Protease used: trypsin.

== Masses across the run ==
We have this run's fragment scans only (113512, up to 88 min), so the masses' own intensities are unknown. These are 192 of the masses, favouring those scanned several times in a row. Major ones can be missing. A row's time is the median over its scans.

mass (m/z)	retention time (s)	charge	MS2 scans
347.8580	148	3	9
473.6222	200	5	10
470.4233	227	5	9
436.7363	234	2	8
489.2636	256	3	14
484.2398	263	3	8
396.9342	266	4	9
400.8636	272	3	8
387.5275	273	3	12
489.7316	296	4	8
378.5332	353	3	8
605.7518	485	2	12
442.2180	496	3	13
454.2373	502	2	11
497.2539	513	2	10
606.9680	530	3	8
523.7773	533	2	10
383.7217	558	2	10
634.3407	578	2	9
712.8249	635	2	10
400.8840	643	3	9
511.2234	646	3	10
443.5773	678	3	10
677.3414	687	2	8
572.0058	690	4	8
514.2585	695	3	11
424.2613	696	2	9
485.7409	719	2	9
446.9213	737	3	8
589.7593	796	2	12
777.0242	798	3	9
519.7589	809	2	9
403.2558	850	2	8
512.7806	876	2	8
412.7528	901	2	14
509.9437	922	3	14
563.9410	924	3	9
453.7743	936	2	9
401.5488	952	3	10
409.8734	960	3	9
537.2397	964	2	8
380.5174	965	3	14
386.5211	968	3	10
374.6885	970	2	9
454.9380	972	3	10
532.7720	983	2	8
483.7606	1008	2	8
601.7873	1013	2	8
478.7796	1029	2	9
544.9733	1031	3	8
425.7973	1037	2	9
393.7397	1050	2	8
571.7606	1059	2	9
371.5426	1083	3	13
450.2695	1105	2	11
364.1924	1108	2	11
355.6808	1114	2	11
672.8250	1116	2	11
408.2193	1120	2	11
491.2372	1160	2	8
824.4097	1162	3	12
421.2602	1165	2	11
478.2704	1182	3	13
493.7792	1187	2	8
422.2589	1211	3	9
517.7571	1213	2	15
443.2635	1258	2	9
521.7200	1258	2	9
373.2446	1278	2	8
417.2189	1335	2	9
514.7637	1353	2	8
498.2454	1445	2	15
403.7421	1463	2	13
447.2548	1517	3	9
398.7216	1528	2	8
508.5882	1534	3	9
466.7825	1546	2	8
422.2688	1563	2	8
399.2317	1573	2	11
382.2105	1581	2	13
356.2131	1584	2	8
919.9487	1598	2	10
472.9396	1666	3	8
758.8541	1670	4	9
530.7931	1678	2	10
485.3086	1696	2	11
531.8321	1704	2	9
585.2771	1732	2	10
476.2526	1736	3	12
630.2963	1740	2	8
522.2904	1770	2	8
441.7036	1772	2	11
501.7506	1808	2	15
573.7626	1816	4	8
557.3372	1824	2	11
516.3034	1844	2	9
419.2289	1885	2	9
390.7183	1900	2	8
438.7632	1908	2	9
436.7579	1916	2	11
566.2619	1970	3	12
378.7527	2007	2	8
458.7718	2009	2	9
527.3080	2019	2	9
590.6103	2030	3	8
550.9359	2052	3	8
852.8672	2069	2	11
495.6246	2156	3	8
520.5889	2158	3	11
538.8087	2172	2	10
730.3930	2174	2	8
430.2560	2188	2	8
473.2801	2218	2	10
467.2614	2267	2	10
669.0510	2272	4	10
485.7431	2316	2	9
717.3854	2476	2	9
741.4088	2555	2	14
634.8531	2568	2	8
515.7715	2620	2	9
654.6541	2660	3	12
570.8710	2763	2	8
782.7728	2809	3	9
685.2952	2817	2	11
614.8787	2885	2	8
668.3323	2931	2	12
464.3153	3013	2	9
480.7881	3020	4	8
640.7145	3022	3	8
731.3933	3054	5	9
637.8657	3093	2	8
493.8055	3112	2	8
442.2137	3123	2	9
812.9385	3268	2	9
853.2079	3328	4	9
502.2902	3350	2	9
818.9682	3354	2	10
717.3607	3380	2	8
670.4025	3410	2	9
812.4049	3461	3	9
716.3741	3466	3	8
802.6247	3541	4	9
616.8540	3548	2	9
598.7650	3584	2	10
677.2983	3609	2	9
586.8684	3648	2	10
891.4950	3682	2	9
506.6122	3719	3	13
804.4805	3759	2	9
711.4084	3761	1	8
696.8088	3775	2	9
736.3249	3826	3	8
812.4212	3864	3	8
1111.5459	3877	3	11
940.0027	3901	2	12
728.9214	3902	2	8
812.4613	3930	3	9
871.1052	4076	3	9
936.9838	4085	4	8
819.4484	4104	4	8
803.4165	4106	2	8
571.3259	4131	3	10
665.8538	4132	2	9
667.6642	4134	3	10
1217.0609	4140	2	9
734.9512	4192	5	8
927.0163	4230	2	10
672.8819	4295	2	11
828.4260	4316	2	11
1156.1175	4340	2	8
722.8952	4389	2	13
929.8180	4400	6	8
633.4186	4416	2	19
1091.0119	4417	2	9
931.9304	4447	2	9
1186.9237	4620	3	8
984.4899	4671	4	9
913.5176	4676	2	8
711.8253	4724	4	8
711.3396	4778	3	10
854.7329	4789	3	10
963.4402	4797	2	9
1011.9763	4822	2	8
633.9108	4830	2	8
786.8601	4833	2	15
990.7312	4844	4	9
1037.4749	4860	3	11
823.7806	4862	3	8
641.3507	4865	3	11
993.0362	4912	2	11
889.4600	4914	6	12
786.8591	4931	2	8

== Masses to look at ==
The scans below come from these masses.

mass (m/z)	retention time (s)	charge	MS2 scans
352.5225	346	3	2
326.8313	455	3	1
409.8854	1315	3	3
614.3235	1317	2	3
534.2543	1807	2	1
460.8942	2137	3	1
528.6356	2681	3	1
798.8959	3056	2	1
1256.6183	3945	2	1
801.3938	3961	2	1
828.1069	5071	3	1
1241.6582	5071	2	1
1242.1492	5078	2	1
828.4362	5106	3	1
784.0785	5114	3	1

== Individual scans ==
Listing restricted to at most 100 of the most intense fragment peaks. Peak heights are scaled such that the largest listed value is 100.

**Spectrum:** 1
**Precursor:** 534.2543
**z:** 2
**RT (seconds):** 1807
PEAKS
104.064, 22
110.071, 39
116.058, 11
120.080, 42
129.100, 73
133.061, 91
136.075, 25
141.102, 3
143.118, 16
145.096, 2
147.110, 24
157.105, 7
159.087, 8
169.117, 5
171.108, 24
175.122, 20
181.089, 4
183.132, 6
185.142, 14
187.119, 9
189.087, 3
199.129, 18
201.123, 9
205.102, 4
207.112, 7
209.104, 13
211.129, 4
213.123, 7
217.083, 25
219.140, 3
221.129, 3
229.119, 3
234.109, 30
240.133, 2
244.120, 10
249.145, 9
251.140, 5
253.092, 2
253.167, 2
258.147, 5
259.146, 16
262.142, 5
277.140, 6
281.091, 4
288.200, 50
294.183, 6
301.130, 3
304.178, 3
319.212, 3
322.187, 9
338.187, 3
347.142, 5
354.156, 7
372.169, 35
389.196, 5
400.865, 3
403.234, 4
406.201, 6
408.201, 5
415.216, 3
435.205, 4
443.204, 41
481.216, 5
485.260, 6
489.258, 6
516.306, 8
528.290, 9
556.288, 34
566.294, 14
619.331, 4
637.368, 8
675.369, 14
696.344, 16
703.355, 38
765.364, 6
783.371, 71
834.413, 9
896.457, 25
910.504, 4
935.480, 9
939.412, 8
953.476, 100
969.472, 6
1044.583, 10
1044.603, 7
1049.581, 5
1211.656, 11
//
Assignments: imm. H = 110.071 | imm. F = 120.080 | y1 = 133.061 | imm. Y = 136.075 | a2 = 207.112 | y2-NH3 = 217.083 | y2 = 234.109 | int(HAL) = 322.187 | y3-H2O = 347.142 | b3-H2O = 354.156 | b3 = 372.169 | y7-H2O++ = 408.201 | b4 = 443.204 | a5 = 528.290 | b5 = 556.288 | y6 = 696.344 | b6 = 703.355
Match: AYHALFMTN - high, 99%

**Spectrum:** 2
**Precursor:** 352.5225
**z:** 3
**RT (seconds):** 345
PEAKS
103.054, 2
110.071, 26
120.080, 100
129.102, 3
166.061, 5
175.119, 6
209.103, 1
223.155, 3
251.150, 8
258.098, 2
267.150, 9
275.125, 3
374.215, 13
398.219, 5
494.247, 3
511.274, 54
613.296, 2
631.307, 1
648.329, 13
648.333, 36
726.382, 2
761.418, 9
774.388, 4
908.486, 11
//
Assignments: imm. H = 110.071 | imm. F = 120.080 | y1 = 175.119 | int(HA) = 209.103 | int(LH-CO) = 223.155 | int(LH) = 251.150 | a2 = 267.150 | int(HH) = 275.125 | y3 = 374.215 | int(FLH) = 398.219 | y4-NH3 = 494.247 | y4 = 511.274 | y5-NH3 = 631.307 | y5 = 648.333 | y6 = 761.418 | y7 = 908.486
Match: FFLHHAQR - high, 99%

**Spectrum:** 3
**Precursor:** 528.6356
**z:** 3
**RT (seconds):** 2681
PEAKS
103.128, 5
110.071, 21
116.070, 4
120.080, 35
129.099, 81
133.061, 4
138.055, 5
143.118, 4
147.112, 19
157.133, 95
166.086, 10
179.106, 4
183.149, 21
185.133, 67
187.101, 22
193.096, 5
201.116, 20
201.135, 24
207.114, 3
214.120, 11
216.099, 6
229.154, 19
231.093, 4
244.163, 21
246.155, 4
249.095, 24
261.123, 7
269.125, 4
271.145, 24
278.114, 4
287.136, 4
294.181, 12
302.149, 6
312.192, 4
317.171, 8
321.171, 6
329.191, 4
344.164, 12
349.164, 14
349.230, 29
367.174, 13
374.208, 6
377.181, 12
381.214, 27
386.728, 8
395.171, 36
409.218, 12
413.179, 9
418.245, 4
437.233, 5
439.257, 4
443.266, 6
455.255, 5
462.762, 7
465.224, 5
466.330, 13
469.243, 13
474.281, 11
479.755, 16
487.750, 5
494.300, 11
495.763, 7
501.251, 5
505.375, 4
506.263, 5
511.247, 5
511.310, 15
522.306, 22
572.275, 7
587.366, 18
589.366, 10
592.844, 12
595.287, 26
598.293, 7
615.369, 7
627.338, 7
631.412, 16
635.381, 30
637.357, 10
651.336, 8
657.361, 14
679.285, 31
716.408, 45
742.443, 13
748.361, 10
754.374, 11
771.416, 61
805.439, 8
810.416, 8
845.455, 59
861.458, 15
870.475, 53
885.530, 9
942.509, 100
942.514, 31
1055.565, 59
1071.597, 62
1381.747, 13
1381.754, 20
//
Assignments: imm. H = 110.071 | a2 = 157.133 | y2 = 246.155 | y6++ = 386.728 | y3 = 409.218 | y7++ = 443.266 | y4 = 522.306 | y10++ = 592.844 | y5 = 635.381 | y7 = 885.530 | y9 = 1071.597 | y12-H2O = 1381.754
Match: LAQSLGELHLLYAR - high, 99%

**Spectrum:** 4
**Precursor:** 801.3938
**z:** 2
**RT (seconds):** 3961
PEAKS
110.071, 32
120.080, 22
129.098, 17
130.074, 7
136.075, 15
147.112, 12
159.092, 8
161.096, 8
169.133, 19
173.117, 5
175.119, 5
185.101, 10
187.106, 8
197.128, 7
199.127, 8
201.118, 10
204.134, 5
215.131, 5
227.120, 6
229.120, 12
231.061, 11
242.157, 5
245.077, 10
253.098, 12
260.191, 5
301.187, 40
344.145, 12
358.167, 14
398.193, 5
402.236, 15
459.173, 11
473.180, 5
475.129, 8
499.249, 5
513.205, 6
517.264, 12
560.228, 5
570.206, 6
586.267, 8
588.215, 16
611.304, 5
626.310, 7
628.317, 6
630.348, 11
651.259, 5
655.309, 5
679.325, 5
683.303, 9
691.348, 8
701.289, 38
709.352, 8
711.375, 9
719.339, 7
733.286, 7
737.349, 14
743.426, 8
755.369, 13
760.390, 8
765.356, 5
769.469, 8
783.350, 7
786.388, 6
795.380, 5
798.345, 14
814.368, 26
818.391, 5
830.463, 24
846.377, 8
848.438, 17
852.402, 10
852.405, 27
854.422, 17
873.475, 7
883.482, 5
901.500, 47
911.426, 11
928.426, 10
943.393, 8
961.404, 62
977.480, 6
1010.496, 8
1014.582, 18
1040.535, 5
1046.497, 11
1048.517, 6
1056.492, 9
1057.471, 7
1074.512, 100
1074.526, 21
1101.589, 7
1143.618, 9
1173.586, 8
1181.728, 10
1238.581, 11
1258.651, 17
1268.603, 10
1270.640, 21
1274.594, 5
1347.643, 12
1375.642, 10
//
Assignments: y1 = 147.112 | y2-NH3 = 187.106 | y2 = 204.134 | b2 = 231.061 | y3 = 301.187 | b3 = 344.145 | y4 = 402.236 | b4 = 459.173 | y5-H2O = 499.249 | y5 = 517.264 | b5-H2O = 570.206 | b5 = 588.215 | y6 = 630.348 | y7 = 743.426 | y8 = 830.463 | y9-H2O = 883.482 | y9 = 901.500 | y10 = 1014.582 | y11 = 1143.618 | y12 = 1258.651
Match: DDIDEIASLIDTPGK - fairly high, 90%

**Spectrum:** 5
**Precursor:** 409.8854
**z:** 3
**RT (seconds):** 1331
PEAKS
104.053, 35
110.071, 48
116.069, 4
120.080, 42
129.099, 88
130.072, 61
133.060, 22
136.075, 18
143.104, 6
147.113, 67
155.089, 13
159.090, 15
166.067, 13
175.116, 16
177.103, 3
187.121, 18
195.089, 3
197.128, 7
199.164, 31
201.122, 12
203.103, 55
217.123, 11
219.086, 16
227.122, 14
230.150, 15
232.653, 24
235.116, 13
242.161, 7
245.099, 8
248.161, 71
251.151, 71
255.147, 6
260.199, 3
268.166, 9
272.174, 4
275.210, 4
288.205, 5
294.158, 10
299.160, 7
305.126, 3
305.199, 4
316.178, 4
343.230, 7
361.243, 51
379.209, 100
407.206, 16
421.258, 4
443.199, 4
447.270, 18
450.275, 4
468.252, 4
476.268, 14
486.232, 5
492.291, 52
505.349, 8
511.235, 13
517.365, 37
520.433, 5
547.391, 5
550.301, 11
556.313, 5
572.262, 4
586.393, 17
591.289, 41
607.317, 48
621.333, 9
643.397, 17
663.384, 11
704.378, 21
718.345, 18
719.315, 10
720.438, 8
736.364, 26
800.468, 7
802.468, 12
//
Assignments: imm. M = 104.053 | imm. H = 110.071 | y2-NH3++ = 116.069 | y1 = 147.113 | y2-H2O = 230.150 | y2 = 248.161 | b2 = 251.151 | y3-H2O = 343.230 | y3 = 361.243 | b3 = 379.209 | b4 = 492.291 | y5 = 607.317 | b5 = 621.333 | b6-H2O = 718.345 | b6 = 736.364
Match: LHQLEDMLTK - high, 99%

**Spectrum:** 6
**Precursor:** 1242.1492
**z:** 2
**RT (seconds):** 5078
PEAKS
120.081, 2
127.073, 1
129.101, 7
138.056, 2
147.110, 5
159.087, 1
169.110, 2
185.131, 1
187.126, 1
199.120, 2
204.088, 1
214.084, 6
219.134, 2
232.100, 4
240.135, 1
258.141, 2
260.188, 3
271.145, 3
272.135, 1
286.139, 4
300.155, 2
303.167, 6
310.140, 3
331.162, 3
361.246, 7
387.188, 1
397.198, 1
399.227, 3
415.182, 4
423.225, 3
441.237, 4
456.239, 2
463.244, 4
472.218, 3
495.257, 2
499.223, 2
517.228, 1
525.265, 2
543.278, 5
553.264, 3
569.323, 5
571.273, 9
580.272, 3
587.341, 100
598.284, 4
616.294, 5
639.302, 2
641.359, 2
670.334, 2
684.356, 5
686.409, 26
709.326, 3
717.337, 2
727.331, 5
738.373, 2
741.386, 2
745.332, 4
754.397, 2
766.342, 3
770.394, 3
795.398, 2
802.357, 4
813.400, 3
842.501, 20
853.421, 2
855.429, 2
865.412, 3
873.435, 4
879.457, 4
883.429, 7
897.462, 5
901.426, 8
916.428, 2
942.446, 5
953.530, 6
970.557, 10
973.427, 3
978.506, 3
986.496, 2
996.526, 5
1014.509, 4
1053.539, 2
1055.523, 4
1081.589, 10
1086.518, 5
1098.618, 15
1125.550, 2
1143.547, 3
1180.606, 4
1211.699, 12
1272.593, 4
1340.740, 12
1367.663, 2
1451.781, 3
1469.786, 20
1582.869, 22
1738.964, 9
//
Assignments: y1-H2O = 129.101 | y1 = 147.110 | b3-H2O = 214.084 | int(N[Deamidated]GI) = 286.139 | int(GIE) = 300.155 | a4 = 303.167 | b4 = 331.162 | y3 = 361.246 | int(N[Deamidated]GIE) = 415.182 | int(PETI) = 441.237 | y5-H2O = 569.323 | y5 = 587.341 | b7-H2O = 598.284 | b7 = 616.294 | y6 = 686.409 | a8 = 717.337 | b8-H2O = 727.331 | b8 = 745.332 | b9 = 802.357 | y8 = 842.501 | a10 = 873.435 | b10 = 901.426 | y9-NH3 = 953.530 | y9 = 970.557 | b11 = 1014.509 | y10-NH3 = 1081.589 | y10 = 1098.618 | b12-H2O = 1125.550 | b12 = 1143.547 | y11 = 1211.699 | b13 = 1272.593 | y12 = 1340.740 | b14-H2O = 1367.663 | y13-H2O = 1451.781 | y13 = 1469.786 | y14 = 1582.869 | y16 = 1738.964
Match: SSGVN[Deamidated]GIEGVIEEIQQGVVPETIK - fairly high, 95%

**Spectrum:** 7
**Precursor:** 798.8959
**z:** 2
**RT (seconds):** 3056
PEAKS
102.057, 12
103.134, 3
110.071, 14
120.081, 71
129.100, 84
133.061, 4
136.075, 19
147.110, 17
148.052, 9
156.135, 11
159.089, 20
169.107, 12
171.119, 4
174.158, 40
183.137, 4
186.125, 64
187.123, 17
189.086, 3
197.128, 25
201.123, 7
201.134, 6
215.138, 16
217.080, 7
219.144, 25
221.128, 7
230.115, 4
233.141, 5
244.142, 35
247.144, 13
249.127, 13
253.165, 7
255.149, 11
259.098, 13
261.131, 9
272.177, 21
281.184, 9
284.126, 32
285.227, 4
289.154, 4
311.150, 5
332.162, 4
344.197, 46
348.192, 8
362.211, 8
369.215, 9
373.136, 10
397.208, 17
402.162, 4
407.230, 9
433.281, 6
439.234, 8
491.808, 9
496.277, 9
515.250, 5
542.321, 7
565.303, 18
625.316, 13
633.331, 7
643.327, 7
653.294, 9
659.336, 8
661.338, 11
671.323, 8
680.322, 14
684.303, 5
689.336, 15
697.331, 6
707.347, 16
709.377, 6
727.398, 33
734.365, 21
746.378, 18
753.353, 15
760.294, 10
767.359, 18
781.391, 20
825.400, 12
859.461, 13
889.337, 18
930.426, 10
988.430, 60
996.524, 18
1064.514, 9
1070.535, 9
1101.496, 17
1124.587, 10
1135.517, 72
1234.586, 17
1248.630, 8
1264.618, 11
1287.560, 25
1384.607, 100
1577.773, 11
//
Assignments: imm. F = 120.081 | imm. Y = 136.075 | b2-H2O = 197.128 | b2 = 215.138 | b3-H2O = 344.197 | b3 = 362.211 | y3 = 407.230 | y5 = 565.303 | y6 = 680.322 | y7 = 767.359 | y8 = 930.426
Match: ITFVFGYSDGTYPK with an M+2 precursor - fairly high, 95%

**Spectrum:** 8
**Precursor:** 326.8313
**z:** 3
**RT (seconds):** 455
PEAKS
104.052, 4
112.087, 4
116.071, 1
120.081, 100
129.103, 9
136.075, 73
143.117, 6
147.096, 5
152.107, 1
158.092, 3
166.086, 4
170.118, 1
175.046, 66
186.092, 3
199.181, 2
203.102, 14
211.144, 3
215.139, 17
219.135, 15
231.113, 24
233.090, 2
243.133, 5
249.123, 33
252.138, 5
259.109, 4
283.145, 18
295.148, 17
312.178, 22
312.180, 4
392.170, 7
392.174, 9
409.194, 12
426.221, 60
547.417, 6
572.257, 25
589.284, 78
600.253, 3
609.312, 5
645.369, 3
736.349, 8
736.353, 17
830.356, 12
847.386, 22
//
Assignments: imm. R-NH3 = 112.087 | imm. F = 120.081 | imm. Y = 136.075 | y1-NH3 = 158.092 | a2 = 215.139 | b2 = 243.133 | y4++ = 295.148 | y2 = 312.178 | y3-NH3 = 409.194 | y3 = 426.221 | y4-NH3 = 572.257 | y4 = 589.284 | y5 = 736.353 | y6-H2O = 847.386
Match: LEFYNHR - high, 98%

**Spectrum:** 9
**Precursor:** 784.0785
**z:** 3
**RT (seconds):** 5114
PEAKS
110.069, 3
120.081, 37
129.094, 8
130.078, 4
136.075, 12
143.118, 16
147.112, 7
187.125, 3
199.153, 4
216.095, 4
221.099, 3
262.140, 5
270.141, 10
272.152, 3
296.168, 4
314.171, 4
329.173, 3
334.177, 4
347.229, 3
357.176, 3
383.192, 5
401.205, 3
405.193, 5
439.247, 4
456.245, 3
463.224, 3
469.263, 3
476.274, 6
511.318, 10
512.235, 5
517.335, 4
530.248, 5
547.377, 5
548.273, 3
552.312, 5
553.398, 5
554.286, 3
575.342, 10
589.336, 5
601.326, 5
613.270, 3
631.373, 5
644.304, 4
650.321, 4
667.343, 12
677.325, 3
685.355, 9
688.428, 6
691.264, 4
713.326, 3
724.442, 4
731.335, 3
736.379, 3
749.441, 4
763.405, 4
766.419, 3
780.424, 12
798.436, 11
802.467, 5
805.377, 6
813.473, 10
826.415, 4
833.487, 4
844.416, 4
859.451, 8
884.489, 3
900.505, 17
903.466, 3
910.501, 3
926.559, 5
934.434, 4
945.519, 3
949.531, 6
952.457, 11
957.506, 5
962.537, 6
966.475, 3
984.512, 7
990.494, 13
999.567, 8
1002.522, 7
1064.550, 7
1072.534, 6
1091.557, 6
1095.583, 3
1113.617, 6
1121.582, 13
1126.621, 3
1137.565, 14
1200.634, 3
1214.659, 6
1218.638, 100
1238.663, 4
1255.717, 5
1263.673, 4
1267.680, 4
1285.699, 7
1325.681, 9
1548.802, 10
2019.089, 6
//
Assignments: imm. F = 120.081 | a2 = 143.118 | y1 = 147.112 | y3 = 347.229 | b4-H2O = 383.192 | b4 = 401.205 | y4 = 476.274 | b5 = 548.273 | y5 = 575.342 | b6 = 677.325 | y6 = 688.428 | b7 = 805.377 | y8 = 900.505 | b8-H2O = 934.434 | b8 = 952.457 | y9 = 999.567 | y10 = 1113.617 | y11 = 1214.659 | y12-H2O = 1267.680 | y12 = 1285.699
Match: AVTEFEQFIATNVDPLVELSK - high, 99%

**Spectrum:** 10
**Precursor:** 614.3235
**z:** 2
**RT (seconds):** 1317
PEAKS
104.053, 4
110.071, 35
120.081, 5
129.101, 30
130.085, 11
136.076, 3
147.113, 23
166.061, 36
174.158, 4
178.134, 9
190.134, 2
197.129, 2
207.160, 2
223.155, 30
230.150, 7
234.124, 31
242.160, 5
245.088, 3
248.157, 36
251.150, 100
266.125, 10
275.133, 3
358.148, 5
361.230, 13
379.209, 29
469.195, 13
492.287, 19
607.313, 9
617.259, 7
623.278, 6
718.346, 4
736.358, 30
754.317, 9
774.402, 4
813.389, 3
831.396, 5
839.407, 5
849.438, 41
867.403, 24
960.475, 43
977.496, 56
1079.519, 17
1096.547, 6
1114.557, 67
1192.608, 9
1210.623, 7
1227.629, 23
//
The same neutral mass as scan 5, in a different charge state and at about the same time. Recurring here: that scan's b2, b3, b4, b6, y1, y2 and y5.
Assignments: imm. M = 104.053 | imm. H = 110.071 | y1-H2O = 129.101 | y1-NH3 = 130.085 | y1 = 147.113 | a2 = 223.155 | y2-H2O = 230.150 | y2 = 248.157 | b2 = 251.150 | int(HQ) = 266.125 | b3 = 379.209 | b4 = 492.287 | y5 = 607.313 | b6-H2O = 718.346 | b6 = 736.358 | a7 = 839.407 | y7 = 849.438 | b7 = 867.403 | y8-NH3 = 960.475 | y8 = 977.496 | y9-H2O = 1096.547 | y9 = 1114.557
Match: LHQLEDMLTK - high, 99%

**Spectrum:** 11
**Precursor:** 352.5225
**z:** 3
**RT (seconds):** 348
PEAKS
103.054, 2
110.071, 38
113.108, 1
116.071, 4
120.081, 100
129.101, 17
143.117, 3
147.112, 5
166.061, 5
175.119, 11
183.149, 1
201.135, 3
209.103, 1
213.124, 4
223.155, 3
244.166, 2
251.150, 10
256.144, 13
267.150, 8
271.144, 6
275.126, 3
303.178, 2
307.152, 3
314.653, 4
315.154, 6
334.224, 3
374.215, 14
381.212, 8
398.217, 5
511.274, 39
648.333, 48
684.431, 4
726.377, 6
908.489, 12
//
The same precursor as scan 2 and at about the same time. The peaks in common include scan 2's y1, y3, y4, y5 and y7.
Assignments: imm. H = 110.071 | imm. F = 120.081 | y1 = 175.119 | int(HA) = 209.103 | int(LH-CO) = 223.155 | int(LH) = 251.150 | y4++ = 256.144 | a2 = 267.150 | int(HH) = 275.126 | y2 = 303.178 | y3 = 374.215 | y6++ = 381.212 | int(FLH) = 398.217 | y4 = 511.274 | y5 = 648.333 | y7 = 908.489
Match: FFLHHAQR - high, 99%

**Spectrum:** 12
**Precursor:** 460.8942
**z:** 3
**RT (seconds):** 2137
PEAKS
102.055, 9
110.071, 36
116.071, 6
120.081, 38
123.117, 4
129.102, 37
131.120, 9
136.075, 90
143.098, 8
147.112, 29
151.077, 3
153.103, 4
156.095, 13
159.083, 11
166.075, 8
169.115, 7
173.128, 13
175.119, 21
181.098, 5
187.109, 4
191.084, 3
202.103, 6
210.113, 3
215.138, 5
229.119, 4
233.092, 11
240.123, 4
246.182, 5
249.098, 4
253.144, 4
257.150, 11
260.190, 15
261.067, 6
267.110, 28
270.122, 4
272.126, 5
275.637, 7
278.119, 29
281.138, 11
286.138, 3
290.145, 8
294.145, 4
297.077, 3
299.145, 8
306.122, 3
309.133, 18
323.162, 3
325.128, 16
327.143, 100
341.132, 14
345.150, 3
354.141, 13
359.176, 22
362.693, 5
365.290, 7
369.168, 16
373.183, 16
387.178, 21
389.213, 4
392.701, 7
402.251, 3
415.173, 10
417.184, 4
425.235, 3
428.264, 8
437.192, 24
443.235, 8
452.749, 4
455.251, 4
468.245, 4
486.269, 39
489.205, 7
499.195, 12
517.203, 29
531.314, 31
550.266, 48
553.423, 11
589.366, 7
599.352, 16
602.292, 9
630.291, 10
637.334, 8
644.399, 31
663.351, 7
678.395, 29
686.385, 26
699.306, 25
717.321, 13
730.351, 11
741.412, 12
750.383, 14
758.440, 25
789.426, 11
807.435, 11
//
Assignments: imm. E = 102.055 | imm. H = 110.071 | imm. Y = 136.075 | y1 = 175.119 | b2-H2O = 249.098 | b2 = 267.110 | y4++ = 275.637 | y2 = 290.145 | b3 = 354.141 | y3-CH4SO = 373.183 | y4-CH4SO = 486.269 | b4-H2O = 499.195 | b4 = 517.203 | y4 = 550.266 | y5-CH4SO = 599.352 | a5 = 602.292 | b5 = 630.291 | y5 = 663.351 | y6-CH4SO = 686.385 | b6-H2O = 699.306 | b6 = 717.321 | y6 = 750.383
Match: HESYLSILM[Oxidation]DR with an M+1 precursor - high, 99%

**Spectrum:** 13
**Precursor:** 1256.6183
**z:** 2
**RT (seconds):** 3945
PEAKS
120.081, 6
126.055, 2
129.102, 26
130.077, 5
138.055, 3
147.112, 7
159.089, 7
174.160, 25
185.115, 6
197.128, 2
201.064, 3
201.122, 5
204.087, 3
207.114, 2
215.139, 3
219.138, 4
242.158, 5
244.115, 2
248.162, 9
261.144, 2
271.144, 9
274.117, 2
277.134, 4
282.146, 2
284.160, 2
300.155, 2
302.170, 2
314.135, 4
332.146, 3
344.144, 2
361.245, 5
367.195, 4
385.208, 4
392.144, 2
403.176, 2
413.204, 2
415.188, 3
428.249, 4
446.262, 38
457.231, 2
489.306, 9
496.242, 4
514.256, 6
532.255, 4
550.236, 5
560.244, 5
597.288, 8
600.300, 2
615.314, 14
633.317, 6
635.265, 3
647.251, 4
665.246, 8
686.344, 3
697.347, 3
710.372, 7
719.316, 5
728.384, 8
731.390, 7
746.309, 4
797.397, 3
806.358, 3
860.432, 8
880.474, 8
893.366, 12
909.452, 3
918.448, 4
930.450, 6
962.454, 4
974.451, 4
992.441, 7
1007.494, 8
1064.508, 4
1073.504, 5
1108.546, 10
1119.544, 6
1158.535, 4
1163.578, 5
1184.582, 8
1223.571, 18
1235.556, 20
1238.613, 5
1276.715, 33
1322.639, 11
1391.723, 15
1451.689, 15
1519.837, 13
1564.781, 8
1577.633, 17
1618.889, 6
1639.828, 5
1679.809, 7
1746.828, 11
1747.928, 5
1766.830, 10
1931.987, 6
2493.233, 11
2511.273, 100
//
Assignments: imm. F = 120.081 | y1-H2O = 129.102 | y1 = 147.112 | b2 = 201.122 | y2 = 248.162 | int(PTT-H2O) = 282.146 | b3-H2O = 284.160 | int(PTT) = 300.155 | b3 = 302.170 | int(TTE-H2O) = 314.135 | int(TTE) = 332.146 | int(EVD) = 344.144 | b4-H2O = 385.208 | int(FED) = 392.144 | y4-H2O = 428.249 | y4 = 446.262 | b5-H2O = 514.256 | b5 = 532.255 | b6 = 633.317 | b7-H2O = 728.384 | y7 = 731.390 | y8 = 860.432 | b9-H2O = 930.450 | y9 = 1007.494 | y10 = 1108.546 | y11 = 1223.571 | y12 = 1322.639 | y13 = 1451.689 | y14 = 1564.781 | y15 = 1679.809 | y16 = 1766.830
Match: SLTTETLSDIEVDTFEDGLPTTK - high, 99%

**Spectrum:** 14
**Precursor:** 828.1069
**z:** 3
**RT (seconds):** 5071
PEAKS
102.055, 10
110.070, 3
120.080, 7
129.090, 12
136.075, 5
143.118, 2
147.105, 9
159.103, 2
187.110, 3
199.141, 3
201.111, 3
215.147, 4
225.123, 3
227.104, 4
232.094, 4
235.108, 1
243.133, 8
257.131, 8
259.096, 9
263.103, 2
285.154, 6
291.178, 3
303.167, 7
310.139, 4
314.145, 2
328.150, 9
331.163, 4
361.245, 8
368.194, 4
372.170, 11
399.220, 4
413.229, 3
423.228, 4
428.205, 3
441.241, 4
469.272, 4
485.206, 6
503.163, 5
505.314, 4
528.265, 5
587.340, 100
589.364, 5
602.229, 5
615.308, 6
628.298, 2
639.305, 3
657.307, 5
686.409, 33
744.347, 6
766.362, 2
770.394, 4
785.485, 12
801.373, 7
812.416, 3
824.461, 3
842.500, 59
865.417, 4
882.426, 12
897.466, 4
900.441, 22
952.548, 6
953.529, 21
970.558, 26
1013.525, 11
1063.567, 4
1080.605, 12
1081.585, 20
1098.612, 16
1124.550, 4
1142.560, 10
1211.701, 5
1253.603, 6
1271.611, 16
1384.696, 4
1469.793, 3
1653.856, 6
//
Relative to scan 6, the neutral mass is about 0.98 Da lighter. Recurring here: that scan's y3, y5, y6, y8, y9, y10, y11 and y13. Moved by the same mass: scan 6's b7 to 615.308, b8 to 744.347, b9 to 801.373, b10 to 900.441, b11 to 1013.525.
Assignments: imm. E = 102.055 | int(IE-H2O) = 225.123 | int(PE) = 227.104 | b3 = 232.094 | int(IE) = 243.133 | int(NGI) = 285.154 | a4 = 303.167 | int(PET-H2O) = 310.139 | int(QQG) = 314.145 | int(PET) = 328.150 | b4 = 331.163 | y3 = 361.245 | y5 = 587.340 | b7 = 615.308 | y6 = 686.409 | b8 = 744.347 | y7 = 785.485 | b9 = 801.373 | y8 = 842.500 | b10-H2O = 882.426 | b10 = 900.441 | y9-H2O = 952.548 | y9-NH3 = 953.529 | y9 = 970.558 | b11 = 1013.525 | y10-H2O = 1080.605 | y10-NH3 = 1081.585 | y10 = 1098.612 | b12-H2O = 1124.550 | b12 = 1142.560 | y11 = 1211.701 | b13-H2O = 1253.603 | b13 = 1271.611 | b14 = 1384.696 | y13 = 1469.793
Match: SSGVNGIEGVIEEIQQGVVPETIK - high, 99%

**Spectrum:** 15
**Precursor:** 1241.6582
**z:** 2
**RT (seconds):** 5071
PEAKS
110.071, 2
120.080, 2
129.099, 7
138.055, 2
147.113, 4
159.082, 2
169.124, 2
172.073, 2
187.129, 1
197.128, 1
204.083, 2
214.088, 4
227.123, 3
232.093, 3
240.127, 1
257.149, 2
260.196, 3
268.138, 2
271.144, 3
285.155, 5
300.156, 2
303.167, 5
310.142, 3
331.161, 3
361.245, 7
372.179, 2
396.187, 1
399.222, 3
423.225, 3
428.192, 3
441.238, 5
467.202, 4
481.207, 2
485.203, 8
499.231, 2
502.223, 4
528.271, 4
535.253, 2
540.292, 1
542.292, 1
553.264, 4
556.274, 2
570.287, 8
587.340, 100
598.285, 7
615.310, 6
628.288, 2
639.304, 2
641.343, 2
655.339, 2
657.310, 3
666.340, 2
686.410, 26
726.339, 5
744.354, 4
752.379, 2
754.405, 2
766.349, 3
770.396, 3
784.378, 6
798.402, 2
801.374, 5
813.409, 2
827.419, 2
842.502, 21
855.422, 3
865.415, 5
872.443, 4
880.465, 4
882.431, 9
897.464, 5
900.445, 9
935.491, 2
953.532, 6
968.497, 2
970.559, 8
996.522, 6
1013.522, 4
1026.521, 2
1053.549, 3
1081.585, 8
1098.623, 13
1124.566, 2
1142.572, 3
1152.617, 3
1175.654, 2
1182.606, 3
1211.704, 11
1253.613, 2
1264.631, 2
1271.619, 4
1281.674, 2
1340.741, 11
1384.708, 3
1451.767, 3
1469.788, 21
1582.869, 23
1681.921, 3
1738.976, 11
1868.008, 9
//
The same neutral mass as scan 14, in a different charge state and at about the same time. The peaks in common include scan 14's y3, y5, y6, y8, y9, y10, y11 and y13.
Assignments: y1 = 147.113 | int(NG) = 172.073 | int(VP) = 197.128 | b3 = 232.093 | y2 = 260.196 | int(NGI) = 285.155 | int(GIE) = 300.156 | a4 = 303.167 | b4 = 331.161 | y3 = 361.245 | int(IEE) = 372.179 | int(IEGV) = 399.222 | int(PETI) = 441.238 | b6-NH3 = 485.203 | b6 = 502.223 | y5 = 587.340 | b7-NH3 = 598.285 | b7 = 615.310 | y6 = 686.410 | b8-H2O = 726.339 | b8 = 744.354 | b9 = 801.374 | y8 = 842.502 | a10 = 872.443 | b10-H2O = 882.431 | b10 = 900.445 | y9-NH3 = 953.532 | y9 = 970.559 | b11 = 1013.522 | y10-NH3 = 1081.585 | y10 = 1098.623 | b12-H2O = 1124.566 | b12 = 1142.572 | y11 = 1211.704 | b13-H2O = 1253.613 | b13 = 1271.619 | y12 = 1340.741 | b14 = 1384.708 | y13-H2O = 1451.767 | y13 = 1469.788 | y14 = 1582.869 | y15 = 1681.921 | y16 = 1738.976 | y17 = 1868.008
Match: SSGVNGIEGVIEEIQQGVVPETIK - high, 99%

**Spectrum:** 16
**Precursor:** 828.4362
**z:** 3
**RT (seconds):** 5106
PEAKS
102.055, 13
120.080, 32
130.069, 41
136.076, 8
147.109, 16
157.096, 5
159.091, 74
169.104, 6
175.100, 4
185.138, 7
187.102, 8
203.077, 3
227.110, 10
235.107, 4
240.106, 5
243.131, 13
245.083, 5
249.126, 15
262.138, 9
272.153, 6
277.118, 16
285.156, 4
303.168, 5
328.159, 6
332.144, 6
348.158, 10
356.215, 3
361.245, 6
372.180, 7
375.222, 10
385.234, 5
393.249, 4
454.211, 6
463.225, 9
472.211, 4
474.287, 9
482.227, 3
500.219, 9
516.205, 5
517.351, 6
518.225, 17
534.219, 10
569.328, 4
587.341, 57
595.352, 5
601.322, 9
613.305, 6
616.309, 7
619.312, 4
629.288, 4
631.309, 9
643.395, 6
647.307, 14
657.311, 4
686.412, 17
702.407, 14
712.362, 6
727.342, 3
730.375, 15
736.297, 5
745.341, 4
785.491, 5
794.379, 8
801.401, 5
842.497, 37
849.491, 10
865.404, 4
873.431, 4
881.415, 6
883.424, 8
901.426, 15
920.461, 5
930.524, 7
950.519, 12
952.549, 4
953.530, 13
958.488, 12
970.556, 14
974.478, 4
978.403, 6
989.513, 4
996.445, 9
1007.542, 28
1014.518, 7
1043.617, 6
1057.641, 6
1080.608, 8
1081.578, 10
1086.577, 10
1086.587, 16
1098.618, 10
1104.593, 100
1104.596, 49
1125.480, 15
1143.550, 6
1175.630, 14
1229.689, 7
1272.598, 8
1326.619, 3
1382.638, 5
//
The same neutral mass as scan 6, at another charge and at about the same time. Shared peaks include scan 6's b12, b13, y3, y5, y6, y8, y9 and y10.
Assignments: imm. E = 102.055 | int(QGV) = 285.156 | y3 = 361.245 | int(IEE) = 372.180 | y7++ = 393.249 | y5-H2O = 569.328 | y5 = 587.341 | y6 = 686.412 | b8 = 745.341 | y7 = 785.491 | y8 = 842.497 | a10 = 873.431 | b10-H2O = 883.424 | b10 = 901.426 | y9-H2O = 952.549 | y9-NH3 = 953.530 | y9 = 970.556 | b11 = 1014.518 | y10-H2O = 1080.608 | y10-NH3 = 1081.578 | y10 = 1098.618 | b12 = 1143.550 | b13 = 1272.598
Match: SSGVN[Deamidated]GIEGVIEEIQQGVVPETIK - medium, 65%

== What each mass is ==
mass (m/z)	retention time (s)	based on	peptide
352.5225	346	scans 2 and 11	FFLHHAQR
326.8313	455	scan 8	LEFYNHR
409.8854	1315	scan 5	LHQLEDMLTK
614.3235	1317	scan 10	LHQLEDMLTK
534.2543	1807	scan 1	AYHALFMTN
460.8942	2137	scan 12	HESYLSILM[Oxidation]DR with an M+1 precursor
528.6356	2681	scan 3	LAQSLGELHLLYAR
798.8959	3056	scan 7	ITFVFGYSDGTYPK with an M+2 precursor
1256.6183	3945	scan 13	SLTTETLSDIEVDTFEDGLPTTK
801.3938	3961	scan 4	DDIDEIASLIDTPGK
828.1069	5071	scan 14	SSGVNGIEGVIEEIQQGVVPETIK
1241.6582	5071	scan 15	SSGVNGIEGVIEEIQQGVVPETIK
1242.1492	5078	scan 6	SSGVN[Deamidated]GIEGVIEEIQQGVVPETIK
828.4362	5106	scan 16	SSGVN[Deamidated]GIEGVIEEIQQGVVPETIK (uncertain)
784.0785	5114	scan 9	AVTEFEQFIATNVDPLVELSK